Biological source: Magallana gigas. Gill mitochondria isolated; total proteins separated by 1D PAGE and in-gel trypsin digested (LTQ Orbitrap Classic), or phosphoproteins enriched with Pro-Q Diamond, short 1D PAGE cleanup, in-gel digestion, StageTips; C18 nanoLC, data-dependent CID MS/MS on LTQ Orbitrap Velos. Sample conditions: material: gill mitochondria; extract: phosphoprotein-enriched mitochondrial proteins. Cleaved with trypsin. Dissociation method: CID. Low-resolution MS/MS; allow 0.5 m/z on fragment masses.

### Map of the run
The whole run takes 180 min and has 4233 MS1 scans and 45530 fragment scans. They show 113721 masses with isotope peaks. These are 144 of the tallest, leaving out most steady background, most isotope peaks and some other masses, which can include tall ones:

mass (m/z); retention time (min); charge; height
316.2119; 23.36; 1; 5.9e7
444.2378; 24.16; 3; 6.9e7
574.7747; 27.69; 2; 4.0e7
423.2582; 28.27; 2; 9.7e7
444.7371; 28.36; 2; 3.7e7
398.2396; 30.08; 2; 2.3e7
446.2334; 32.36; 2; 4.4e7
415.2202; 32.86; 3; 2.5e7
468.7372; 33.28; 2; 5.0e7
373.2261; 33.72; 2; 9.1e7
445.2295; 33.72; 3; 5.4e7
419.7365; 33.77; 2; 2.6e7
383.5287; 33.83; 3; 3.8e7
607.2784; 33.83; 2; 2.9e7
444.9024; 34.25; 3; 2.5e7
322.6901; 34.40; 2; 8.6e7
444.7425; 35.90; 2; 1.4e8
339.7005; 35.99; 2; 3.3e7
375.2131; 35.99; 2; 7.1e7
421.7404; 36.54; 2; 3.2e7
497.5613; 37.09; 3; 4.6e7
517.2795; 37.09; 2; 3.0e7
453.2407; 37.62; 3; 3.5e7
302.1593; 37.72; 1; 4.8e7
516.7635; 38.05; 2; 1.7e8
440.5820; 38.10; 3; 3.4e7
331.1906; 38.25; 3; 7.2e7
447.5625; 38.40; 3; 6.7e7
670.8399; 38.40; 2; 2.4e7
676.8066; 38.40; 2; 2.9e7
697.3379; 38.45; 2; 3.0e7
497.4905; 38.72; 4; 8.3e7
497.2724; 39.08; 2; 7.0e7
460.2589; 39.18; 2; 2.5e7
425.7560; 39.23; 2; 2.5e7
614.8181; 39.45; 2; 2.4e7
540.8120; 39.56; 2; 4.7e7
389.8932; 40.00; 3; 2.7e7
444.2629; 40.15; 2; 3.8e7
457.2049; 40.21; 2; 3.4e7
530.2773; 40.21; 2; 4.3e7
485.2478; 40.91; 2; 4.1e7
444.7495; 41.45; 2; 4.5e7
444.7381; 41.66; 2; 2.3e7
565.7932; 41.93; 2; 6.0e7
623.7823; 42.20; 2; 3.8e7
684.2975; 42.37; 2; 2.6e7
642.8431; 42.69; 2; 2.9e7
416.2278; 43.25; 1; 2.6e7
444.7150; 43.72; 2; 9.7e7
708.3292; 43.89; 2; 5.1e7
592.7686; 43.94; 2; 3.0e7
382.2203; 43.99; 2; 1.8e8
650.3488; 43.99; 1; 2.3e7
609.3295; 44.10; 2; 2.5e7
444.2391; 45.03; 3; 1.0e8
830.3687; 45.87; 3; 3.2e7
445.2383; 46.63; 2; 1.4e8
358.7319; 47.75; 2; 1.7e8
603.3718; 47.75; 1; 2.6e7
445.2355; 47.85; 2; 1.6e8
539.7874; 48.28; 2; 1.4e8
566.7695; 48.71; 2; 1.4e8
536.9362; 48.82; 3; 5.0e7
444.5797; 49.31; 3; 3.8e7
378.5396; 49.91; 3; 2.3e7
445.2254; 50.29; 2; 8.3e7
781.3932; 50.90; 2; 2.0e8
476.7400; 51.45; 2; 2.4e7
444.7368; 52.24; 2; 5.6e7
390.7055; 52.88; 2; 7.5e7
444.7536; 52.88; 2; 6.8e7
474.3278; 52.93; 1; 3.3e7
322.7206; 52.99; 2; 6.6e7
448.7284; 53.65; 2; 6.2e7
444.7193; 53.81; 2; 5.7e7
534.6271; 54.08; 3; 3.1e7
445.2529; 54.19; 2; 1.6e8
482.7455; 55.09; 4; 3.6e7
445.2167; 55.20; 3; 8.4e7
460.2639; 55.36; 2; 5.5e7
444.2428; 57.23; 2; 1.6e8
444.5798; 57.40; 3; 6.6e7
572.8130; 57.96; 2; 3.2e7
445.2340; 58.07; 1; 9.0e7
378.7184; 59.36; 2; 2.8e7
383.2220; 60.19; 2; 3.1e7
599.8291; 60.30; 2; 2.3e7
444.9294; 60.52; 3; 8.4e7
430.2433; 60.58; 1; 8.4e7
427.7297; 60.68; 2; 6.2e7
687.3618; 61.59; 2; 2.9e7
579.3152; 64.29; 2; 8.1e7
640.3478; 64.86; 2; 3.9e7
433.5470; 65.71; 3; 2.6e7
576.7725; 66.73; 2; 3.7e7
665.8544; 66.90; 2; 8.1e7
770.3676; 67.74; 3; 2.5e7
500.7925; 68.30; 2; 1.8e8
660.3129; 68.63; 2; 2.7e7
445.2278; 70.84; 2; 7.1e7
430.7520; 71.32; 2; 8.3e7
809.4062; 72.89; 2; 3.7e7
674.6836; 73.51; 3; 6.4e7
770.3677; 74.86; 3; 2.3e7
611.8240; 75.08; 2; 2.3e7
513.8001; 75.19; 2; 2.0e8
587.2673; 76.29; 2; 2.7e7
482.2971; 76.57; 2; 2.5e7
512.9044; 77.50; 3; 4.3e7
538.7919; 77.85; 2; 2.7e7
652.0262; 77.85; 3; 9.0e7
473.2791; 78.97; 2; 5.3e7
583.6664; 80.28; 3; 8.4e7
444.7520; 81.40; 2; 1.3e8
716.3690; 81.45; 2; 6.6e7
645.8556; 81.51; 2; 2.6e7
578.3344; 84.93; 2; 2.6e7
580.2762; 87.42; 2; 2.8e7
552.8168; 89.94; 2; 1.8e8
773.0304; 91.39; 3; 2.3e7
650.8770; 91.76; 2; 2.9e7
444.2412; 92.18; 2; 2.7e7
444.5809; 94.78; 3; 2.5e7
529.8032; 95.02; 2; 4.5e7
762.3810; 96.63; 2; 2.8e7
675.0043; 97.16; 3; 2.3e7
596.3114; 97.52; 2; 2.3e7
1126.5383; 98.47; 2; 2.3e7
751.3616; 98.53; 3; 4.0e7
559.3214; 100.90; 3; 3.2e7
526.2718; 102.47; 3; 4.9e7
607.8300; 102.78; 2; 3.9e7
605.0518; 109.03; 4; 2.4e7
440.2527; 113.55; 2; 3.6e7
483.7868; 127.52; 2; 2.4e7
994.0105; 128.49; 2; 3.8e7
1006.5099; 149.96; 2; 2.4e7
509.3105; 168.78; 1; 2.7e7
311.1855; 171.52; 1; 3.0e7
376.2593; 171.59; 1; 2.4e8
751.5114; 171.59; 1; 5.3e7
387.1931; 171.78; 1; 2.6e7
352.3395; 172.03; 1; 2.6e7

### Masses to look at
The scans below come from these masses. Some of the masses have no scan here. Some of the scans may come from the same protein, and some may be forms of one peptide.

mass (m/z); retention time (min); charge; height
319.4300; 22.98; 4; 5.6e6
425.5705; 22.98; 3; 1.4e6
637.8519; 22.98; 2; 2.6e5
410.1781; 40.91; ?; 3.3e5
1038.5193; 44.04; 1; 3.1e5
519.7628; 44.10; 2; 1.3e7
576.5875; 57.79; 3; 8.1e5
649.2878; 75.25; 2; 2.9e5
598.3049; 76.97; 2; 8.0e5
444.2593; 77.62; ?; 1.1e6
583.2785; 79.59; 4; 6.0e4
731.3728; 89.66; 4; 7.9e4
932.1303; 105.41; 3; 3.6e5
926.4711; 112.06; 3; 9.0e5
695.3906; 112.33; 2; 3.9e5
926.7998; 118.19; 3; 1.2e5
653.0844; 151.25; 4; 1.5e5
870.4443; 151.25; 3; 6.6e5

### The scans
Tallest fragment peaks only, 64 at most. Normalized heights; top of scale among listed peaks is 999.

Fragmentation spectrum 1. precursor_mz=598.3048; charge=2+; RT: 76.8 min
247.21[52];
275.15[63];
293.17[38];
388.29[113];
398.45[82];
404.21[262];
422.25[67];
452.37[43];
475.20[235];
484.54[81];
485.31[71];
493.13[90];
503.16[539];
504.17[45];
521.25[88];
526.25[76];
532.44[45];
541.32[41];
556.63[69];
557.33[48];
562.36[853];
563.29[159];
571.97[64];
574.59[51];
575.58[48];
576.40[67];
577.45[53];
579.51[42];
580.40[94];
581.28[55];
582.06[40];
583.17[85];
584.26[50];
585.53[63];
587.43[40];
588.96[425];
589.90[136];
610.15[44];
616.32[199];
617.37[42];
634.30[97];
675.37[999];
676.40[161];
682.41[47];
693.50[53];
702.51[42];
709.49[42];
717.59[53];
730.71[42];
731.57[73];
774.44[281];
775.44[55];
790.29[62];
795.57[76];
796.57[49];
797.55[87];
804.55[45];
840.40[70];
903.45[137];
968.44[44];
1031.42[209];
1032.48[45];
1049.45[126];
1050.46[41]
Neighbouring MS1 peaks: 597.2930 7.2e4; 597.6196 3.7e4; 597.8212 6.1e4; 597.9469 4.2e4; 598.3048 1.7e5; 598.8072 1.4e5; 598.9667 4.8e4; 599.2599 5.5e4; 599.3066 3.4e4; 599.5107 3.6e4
Possible identities:
1) EYEVLC[+71.0371]QIK | 90%
Peaks accounted for: 275.15 -> b(2)-18, 293.17 -> b(2), 388.29 -> y(3), 404.21 -> b(3)-18, 422.25 -> b(3), 452.37 -> y(7)^2+, 503.16 -> b(4)-18, 504.17 -> b(4)-18 13C, 521.25 -> b(4), 562.36 -> y(4), 563.29 -> y(4) 13C, 588.96 -> precursor-18^2+, 616.32 -> b(5)-18, 617.37 -> b(5)-18 13C, 634.30 -> b(5), 675.37 -> y(5), 676.40 -> y(5) 13C, 774.44 -> y(6), 775.44 -> y(6) 13C, 790.29 -> b(6)-18, 903.45 -> y(7), 1031.42 -> b(8)-18, 1049.45 -> b(8), 1050.46 -> b(8) 13C

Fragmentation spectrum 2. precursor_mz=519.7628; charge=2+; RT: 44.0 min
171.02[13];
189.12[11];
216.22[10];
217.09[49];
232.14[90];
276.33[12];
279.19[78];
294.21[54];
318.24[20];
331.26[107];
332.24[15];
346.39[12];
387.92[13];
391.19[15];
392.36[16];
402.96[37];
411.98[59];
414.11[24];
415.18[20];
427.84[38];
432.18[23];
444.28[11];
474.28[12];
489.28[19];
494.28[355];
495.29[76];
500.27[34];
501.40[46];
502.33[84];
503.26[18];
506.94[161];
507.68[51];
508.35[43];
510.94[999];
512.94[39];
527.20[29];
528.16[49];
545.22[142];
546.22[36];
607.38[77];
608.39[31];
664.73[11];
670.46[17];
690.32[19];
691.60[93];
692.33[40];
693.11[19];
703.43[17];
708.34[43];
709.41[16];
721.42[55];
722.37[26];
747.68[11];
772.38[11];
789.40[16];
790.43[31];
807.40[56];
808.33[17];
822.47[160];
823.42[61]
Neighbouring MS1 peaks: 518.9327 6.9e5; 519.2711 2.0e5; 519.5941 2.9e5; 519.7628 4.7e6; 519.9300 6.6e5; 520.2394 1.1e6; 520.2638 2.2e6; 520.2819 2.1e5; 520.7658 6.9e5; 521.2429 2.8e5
Possible identities:
1) TDTNLYVGR | 99%
Peaks accounted for: 217.09 -> b(2), 232.14 -> y(2), 331.26 -> y(3), 414.11 -> b(4)-18, 432.18 -> b(4), 494.28 -> y(4), 495.29 -> y(4) 13C, 510.94 -> precursor-18^2+, 527.20 -> b(5)-18, 528.16 -> b(5)-17, 545.22 -> b(5), 546.22 -> b(5) 13C, 607.38 -> y(5), 608.39 -> y(5) 13C, 708.34 -> b(6), 709.41 -> b(6) 13C, 721.42 -> y(6), 722.37 -> y(6) 13C, 790.43 -> b(7)-17, 807.40 -> b(7), 808.33 -> b(7) 13C, 822.47 -> y(7), 823.42 -> y(7) 13C

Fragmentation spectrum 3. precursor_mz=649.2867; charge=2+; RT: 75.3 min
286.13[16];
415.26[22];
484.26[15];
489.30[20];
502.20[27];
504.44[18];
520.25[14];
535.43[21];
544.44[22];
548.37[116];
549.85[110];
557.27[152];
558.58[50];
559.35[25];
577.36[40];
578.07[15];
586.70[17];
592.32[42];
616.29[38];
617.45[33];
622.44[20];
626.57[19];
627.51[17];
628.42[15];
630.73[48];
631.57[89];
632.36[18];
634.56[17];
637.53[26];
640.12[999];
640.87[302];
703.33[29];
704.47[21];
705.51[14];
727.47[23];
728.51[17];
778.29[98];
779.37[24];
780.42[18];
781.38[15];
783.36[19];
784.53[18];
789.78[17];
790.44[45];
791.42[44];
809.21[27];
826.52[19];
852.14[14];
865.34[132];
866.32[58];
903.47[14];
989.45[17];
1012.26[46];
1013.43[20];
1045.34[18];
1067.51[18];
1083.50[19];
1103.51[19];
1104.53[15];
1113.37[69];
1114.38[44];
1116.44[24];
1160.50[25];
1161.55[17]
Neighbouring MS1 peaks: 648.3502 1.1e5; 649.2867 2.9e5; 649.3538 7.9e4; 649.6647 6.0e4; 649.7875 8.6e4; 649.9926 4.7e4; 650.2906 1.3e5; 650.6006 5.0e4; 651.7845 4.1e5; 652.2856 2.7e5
Possible identities:
1) IATFSPHMC[+57.0215]AY | 99%
Peaks accounted for: 415.26 -> b(4)-18, 502.20 -> b(5)-18, 548.37 -> y(9)-18^2+, 549.85 -> b(10)-18^2+, 557.27 -> y(9)^2+, 640.12 -> precursor-18^2+, 778.29 -> y(6), 779.37 -> y(6) 13C, 865.34 -> y(7), 866.32 -> y(7) 13C, 1012.26 -> y(8), 1013.43 -> y(8) 13C, 1113.37 -> y(9), 1114.38 -> y(9) 13C, 1116.44 -> b(10)

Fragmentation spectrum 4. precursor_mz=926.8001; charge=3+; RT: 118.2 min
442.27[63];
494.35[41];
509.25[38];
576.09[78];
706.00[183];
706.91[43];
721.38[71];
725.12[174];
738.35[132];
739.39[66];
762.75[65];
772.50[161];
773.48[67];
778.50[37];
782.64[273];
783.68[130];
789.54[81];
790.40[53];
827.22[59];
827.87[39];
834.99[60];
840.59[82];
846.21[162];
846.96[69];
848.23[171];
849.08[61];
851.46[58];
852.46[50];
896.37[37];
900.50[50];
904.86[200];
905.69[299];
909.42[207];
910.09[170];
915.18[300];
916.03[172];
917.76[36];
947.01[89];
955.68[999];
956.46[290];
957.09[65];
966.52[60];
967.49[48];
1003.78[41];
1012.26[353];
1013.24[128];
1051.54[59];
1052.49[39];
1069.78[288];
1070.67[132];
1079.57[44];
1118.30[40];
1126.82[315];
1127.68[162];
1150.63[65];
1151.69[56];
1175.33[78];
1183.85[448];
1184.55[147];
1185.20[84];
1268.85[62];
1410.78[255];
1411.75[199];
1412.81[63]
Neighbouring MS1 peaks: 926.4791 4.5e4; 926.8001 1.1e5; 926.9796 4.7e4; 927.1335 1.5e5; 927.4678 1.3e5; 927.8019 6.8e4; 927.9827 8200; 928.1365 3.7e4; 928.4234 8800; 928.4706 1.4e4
Possible identities:
1) ELGLNNDITNMN[+0.9840]GGAIALGHPLAASGTR | 90%
Peaks accounted for: 509.25 -> b(5)-18, 725.12 -> y(16)^2+, 738.35 -> b(7)-18, 772.50 -> y(8), 773.48 -> y(8) 13C, 782.64 -> y(17)^2+, 789.54 -> y(24)^3+, 846.21 -> y(26)^3+, 848.23 -> y(18)^2+, 851.46 -> b(8)-18, 904.86 -> y(19)^2+, 909.42 -> y(9), 955.68 -> y(20)^2+, 966.52 -> y(10), 1012.26 -> y(21)^2+, 1069.78 -> y(22)^2+, 1079.57 -> y(11), 1126.82 -> y(23)^2+, 1150.63 -> y(12), 1151.69 -> y(12) 13C, 1183.85 -> y(24)^2+, 1268.85 -> y(26)^2+

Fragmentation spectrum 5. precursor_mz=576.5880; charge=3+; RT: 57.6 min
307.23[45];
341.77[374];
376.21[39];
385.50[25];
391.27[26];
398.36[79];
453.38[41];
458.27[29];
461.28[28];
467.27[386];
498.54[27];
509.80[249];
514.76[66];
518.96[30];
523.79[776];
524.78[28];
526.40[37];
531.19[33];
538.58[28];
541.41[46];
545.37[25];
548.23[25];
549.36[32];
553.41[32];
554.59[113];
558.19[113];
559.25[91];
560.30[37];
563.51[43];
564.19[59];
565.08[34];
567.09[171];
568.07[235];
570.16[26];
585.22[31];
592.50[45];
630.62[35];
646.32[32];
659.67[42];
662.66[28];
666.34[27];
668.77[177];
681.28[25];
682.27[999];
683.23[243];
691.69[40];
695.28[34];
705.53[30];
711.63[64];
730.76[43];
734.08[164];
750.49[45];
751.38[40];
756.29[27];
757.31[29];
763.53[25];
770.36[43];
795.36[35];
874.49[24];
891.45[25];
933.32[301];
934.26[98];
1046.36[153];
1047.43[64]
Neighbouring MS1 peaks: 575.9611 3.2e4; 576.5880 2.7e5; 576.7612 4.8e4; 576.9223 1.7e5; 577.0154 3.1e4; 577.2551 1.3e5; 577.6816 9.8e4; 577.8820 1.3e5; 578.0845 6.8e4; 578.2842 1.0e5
Possible identities:
1) C[+57.0215]GSHLSGAYIPYDC[+57.0215]K | 99%
Peaks accounted for: 307.23 -> y(2), 341.77 -> y(5)^2+, 467.27 -> b(9)^2+, 523.79 -> b(10)^2+, 567.09 -> y(4)-18, 568.07 -> y(4)-17, 585.22 -> y(4), 682.27 -> y(5), 683.23 -> y(5) 13C, 770.36 -> b(8), 795.36 -> y(6), 933.32 -> b(9), 934.26 -> b(9) 13C, 1046.36 -> b(10), 1047.43 -> b(10) 13C

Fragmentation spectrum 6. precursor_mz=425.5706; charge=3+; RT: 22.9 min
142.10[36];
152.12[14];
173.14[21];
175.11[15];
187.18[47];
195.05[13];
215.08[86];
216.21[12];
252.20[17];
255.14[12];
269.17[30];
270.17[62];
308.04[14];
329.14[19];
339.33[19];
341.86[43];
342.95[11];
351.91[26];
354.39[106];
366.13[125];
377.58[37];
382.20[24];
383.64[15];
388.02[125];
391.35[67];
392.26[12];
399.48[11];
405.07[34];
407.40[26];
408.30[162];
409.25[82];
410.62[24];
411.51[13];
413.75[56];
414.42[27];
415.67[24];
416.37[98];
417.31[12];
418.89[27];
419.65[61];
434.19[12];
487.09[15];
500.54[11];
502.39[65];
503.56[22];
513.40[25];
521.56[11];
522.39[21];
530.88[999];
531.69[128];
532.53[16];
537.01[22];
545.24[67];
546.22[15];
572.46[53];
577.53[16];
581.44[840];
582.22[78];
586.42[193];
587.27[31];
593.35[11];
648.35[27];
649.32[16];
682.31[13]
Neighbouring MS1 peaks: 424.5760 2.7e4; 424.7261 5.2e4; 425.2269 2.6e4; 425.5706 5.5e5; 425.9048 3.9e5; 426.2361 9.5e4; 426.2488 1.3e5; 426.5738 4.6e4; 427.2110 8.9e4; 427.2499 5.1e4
Possible identities:
1) ITGHLAHELQR | 99%
Peaks accounted for: 187.18 -> a(2), 215.08 -> b(2), 341.86 -> y(5)^2+, 354.39 -> y(9)^3+, 366.13 -> b(7)^2+, 388.02 -> y(10)^3+, 416.37 -> y(3), 417.31 -> y(3) 13C, 502.39 -> y(8)^2+, 522.39 -> b(5), 530.88 -> y(9)^2+, 545.24 -> y(4), 546.22 -> y(4) 13C, 581.44 -> y(10)^2+

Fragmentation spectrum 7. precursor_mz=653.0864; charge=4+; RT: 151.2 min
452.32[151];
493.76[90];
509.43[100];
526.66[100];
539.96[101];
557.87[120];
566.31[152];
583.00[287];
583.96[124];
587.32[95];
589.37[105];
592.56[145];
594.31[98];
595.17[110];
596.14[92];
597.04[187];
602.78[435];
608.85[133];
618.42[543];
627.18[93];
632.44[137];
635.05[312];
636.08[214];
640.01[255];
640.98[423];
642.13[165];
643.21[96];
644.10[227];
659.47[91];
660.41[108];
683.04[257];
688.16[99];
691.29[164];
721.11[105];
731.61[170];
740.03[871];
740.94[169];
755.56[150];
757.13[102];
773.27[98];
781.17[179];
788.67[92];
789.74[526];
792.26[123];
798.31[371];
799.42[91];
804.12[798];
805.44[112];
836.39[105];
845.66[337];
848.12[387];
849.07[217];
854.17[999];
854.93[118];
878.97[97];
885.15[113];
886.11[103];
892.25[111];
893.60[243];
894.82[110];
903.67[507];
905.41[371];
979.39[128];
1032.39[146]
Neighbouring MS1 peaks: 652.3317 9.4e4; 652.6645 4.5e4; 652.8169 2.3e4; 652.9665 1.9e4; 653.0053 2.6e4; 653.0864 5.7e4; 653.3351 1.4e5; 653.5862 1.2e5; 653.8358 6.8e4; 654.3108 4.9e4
Possible identities:
1) SIEDMDIVEVNEAFAPQYLAVKK | 99%
Peaks accounted for: 602.78 -> y(16)^3+, 618.42 -> y(11)^2+, 683.04 -> y(12)^2+, 721.11 -> y(6), 740.03 -> y(13)^2+, 789.74 -> y(14)^2+, 804.12 -> b(7), 854.17 -> y(15)^2+, 903.67 -> y(16)^2+, 1032.39 -> b(9)

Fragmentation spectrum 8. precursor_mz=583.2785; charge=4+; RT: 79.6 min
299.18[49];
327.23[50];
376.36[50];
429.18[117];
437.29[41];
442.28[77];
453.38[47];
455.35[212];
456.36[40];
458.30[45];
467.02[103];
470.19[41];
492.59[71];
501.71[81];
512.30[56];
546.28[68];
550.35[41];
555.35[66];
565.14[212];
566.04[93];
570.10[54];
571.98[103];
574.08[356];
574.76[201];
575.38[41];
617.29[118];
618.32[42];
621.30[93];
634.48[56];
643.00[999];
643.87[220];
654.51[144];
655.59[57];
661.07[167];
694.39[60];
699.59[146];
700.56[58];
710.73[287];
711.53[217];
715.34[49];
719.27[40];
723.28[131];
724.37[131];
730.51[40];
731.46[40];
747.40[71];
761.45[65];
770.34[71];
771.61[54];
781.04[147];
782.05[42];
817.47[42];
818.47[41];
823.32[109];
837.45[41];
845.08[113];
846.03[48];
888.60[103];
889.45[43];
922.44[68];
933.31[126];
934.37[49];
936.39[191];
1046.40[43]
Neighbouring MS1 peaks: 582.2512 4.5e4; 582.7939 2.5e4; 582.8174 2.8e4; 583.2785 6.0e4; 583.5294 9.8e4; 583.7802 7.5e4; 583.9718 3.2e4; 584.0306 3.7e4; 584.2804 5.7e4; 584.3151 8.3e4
Compared with scan 5, the neutral mass is about 602.34 Da heavier. Recurring here: that scan's b(8), b(9) and b(10). Shifted by that mass, divided by the ion's charge: that scan's y(5)^2+ to 643.00 (y(10)^2+ here).
Possible identities:
1) C[+57.0215]GSHLSGAYIPYDC[+57.0215]KEFVVK | 99%
Peaks accounted for: 327.23 -> y(3)-18, 429.18 -> y(10)^3+, 442.28 -> b(4), 455.35 -> y(7)^2+, 467.02 -> b(9)^2+ or y(11)^3+, 555.35 -> b(5), 621.30 -> y(5), 643.00 -> y(10)^2+, 699.59 -> y(11)^2+, 731.46 -> y(6)-18, 770.34 -> b(8), 781.04 -> y(12)^2+, 845.08 -> y(14)^2+, 888.60 -> y(15)^2+, 933.31 -> b(9), 934.37 -> b(9) 13C, 1046.40 -> b(10)

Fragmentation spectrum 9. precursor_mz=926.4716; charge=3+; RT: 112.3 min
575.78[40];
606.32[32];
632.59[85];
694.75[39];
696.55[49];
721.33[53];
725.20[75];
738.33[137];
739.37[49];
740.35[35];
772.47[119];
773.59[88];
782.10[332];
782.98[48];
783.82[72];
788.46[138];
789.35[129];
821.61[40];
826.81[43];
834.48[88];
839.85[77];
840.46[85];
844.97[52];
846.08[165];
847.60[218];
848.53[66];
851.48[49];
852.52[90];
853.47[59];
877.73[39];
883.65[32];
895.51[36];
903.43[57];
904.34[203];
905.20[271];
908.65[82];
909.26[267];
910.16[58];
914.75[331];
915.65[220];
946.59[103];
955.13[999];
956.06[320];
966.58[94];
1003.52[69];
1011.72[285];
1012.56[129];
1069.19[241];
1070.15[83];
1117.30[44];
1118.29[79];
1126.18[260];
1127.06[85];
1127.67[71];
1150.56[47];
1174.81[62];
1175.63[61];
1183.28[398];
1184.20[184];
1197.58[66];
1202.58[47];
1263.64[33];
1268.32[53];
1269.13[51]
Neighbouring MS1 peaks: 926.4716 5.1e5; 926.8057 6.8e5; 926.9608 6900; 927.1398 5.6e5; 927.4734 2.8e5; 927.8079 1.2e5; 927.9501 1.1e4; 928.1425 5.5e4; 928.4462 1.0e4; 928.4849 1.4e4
Against scan 4, this peptide measures about 0.99 Da lighter. Recurring here: that scan's y(8), y(10), y(12), y(16)^2+ and y(26)^3+.
Possible identities:
1) ELGLNNDITNMNGGAIALGHPLAASGTR | 99%
Peaks accounted for: 632.59 -> y(13)^2+, 696.55 -> y(15)^2+, 725.20 -> y(16)^2+, 738.33 -> b(7)-18, 772.47 -> y(8), 782.10 -> y(17)^2+, 846.08 -> y(26)^3+, 847.60 -> y(18)^2+, 851.48 -> b(8)-18, 852.52 -> b(8)-17, 853.47 -> b(8)-17 13C, 904.34 -> y(19)^2+, 955.13 -> y(20)^2+, 966.58 -> y(10), 1011.72 -> y(21)^2+, 1069.19 -> y(22)^2+, 1126.18 -> y(23)^2+, 1150.56 -> y(12), 1183.28 -> y(24)^2+, 1197.58 -> b(11)-18, 1263.64 -> y(13), 1268.32 -> y(26)^2+

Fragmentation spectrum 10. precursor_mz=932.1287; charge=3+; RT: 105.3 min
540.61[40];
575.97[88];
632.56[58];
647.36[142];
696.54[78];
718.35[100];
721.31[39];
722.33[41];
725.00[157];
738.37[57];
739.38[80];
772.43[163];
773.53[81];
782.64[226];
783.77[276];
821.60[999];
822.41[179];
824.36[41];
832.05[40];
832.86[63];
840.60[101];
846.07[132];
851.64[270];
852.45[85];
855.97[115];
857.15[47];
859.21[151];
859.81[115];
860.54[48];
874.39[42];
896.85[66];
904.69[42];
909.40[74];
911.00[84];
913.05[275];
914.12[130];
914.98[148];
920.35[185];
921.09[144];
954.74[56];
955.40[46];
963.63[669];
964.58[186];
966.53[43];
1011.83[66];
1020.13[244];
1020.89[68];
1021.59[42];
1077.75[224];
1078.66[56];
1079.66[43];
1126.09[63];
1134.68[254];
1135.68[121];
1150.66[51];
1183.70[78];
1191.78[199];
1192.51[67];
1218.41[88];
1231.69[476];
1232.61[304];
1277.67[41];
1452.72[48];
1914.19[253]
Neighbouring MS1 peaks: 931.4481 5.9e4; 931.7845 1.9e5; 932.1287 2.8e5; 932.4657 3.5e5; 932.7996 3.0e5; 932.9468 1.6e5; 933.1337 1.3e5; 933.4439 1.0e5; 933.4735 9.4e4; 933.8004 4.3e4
Compared with scan 4, the neutral mass is about 15.99 Da heavier. The peaks in common include scan 4's y(8), y(9), y(10), y(12), y(16)^2+ and y(17)^2+. Shifted by that mass, divided by the ion's charge: scan 4's y(18)^2+ to 855.97, y(19)^2+ to 913.05, y(20)^2+ to 963.63, y(21)^2+ to 1020.13, y(22)^2+ to 1077.75.
Possible identities:
1) ELGLNNDITNM[+15.9949]N[+0.9840]GGAIALGHPLAASGTR | 95%
Peaks accounted for: 540.61 -> y(11)^2+, 575.97 -> y(12)^2+, 632.56 -> y(13)^2+, 696.54 -> y(15)^2+, 725.00 -> y(16)^2+, 738.37 -> b(7)-18, 739.38 -> b(7)-17, 772.43 -> y(8), 773.53 -> y(8) 13C, 782.64 -> y(17)^2+, 851.64 -> y(26)^3+, 855.97 -> y(18)^2+, 909.40 -> y(9), 913.05 -> y(19)^2+, 914.98 -> b(18)^2+, 963.63 -> y(20)^2+, 966.53 -> y(10), 1020.13 -> y(21)^2+, 1077.75 -> y(22)^2+, 1134.68 -> y(23)^2+, 1150.66 -> y(12), 1191.78 -> y(24)^2+, 1231.69 -> b(25)^2+ or b(11)

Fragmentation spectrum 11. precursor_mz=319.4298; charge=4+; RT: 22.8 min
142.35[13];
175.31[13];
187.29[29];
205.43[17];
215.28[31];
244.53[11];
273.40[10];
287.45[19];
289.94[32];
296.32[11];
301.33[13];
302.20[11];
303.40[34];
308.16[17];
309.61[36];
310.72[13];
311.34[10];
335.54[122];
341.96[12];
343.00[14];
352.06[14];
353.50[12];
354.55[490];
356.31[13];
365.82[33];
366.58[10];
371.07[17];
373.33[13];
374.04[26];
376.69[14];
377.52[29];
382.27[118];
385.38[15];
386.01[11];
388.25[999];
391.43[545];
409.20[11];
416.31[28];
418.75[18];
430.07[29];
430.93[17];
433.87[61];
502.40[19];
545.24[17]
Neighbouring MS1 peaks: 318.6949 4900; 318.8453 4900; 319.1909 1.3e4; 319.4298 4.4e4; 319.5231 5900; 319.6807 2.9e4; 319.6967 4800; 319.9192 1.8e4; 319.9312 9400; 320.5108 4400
Same neutral mass as scan 6, in a different charge state and at about the same time. The peaks in common include scan 6's b(2), b(7)^2+, y(3), y(9)^3+ and y(10)^3+.
Possible identities:
1) ITGHLAHELQR | 99%
Peaks accounted for: 187.29 -> a(2), 215.28 -> b(2), 303.40 -> y(2), 335.54 -> y(8)^3+, 354.55 -> y(9)^3+, 365.82 -> b(7)^2+, 377.52 -> y(6)^2+, 382.27 -> y(10)-18^3+, 388.25 -> y(10)^3+, 391.43 -> b(4)-18, 416.31 -> y(3), 433.87 -> y(7)^2+

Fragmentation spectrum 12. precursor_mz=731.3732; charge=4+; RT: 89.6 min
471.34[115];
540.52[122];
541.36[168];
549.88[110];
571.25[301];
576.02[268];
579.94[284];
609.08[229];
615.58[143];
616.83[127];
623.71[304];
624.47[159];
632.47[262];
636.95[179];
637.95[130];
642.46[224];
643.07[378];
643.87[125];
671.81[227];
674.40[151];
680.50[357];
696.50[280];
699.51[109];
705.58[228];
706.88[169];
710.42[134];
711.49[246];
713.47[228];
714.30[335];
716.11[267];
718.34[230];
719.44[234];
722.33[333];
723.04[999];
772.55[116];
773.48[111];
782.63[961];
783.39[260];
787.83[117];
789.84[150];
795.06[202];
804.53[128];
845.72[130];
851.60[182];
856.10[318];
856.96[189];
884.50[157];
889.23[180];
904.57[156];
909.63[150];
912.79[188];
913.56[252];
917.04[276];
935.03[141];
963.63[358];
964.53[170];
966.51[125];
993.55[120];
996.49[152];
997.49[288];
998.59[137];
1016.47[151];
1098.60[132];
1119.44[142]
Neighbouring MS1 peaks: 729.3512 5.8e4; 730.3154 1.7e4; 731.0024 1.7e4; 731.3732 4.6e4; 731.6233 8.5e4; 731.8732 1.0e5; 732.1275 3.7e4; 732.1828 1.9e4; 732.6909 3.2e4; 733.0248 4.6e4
Against scan 10, the neutral mass is about 128.10 Da heavier. The peaks in common include scan 10's y(8), y(9), y(10), y(15)^2+, y(17)^2+, y(18)^2+ and y(20)^2+.
Possible identities:
1) KELGLNNDITNM[+15.9949]N[+0.9840]GGAIALGHPLAASGTR | 90%
Peaks accounted for: 541.36 -> b(5), 549.88 -> b(10)^2+, 571.25 -> y(18)^3+, 643.07 -> y(20)^3+, 680.50 -> b(12)^2+ or y(21)^3+, 696.50 -> y(15)^2+, 772.55 -> y(8), 782.63 -> y(17)^2+, 795.06 -> b(15)^2+ or y(24)^3+, 856.10 -> y(18)^2+, 884.50 -> b(8), 909.63 -> y(9), 963.63 -> y(20)^2+, 966.51 -> y(10), 997.49 -> b(9), 998.59 -> b(9) 13C, 1098.60 -> b(10)

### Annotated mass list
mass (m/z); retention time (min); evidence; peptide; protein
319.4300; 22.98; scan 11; ITGHLAHELQR; 3-ketoacyl-CoA thiolase, mitochondrial (A0A8W8N8B2)
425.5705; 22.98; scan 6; ITGHLAHELQR; 3-ketoacyl-CoA thiolase, mitochondrial (A0A8W8N8B2)
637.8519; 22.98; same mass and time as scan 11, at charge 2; ITGHLAHELQR; 3-ketoacyl-CoA thiolase, mitochondrial (A0A8W8N8B2)
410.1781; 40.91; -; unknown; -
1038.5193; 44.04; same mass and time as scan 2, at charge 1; TDTNLYVGR; Natterin-4 (K1P329)
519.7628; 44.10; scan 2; TDTNLYVGR; Natterin-4 (K1P329)
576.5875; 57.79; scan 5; C[+57.0215]GSHLSGAYIPYDC[+57.0215]K; Natterin-4 (K1P329)
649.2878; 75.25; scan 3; IATFSPHMC[+57.0215]AY; Natterin-4 (K1P329)
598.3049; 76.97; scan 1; EYEVLC[+71.0371]QIK; Natterin-4 (K1P329)
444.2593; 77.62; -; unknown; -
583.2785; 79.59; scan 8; C[+57.0215]GSHLSGAYIPYDC[+57.0215]KEFVVK; Natterin-4 (K1P329)
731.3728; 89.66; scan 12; KELGLNNDITNM[+15.9949]N[+0.9840]GGAIALGHPLAASGTR; 3-ketoacyl-CoA thiolase, mitochondrial (A0A8W8N8B2)
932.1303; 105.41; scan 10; ELGLNNDITNM[+15.9949]N[+0.9840]GGAIALGHPLAASGTR; 3-ketoacyl-CoA thiolase, mitochondrial (A0A8W8N8B2)
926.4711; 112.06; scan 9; ELGLNNDITNMNGGAIALGHPLAASGTR; 3-ketoacyl-CoA thiolase, mitochondrial (A0A8W8N8B2)
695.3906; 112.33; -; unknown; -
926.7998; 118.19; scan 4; ELGLNNDITNMN[+0.9840]GGAIALGHPLAASGTR; 3-ketoacyl-CoA thiolase, mitochondrial (A0A8W8N8B2)
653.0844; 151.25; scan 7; SIEDMDIVEVNEAFAPQYLAVKK; 3-ketoacyl-CoA thiolase, mitochondrial (A0A8W8N8B2)
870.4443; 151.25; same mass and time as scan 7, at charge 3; SIEDMDIVEVNEAFAPQYLAVKK; 3-ketoacyl-CoA thiolase, mitochondrial (A0A8W8N8B2)

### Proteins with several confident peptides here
- Scans 1, 2, 3, 5 and 8: 5 peptides of Natterin-4 (CGI_10014616, K1P329, Magallana gigas). These scans cover residues 44-63, 95-103, 115-125 and 137-145 of its 145 residues.
- Scans 4, 6, 7, 9, 10, 11 and 12: 4 peptides of 3-ketoacyl-CoA thiolase, mitochondrial (A0A8W8N8B2, Magallana gigas). These scans cover residues 314-375 of its 400 residues.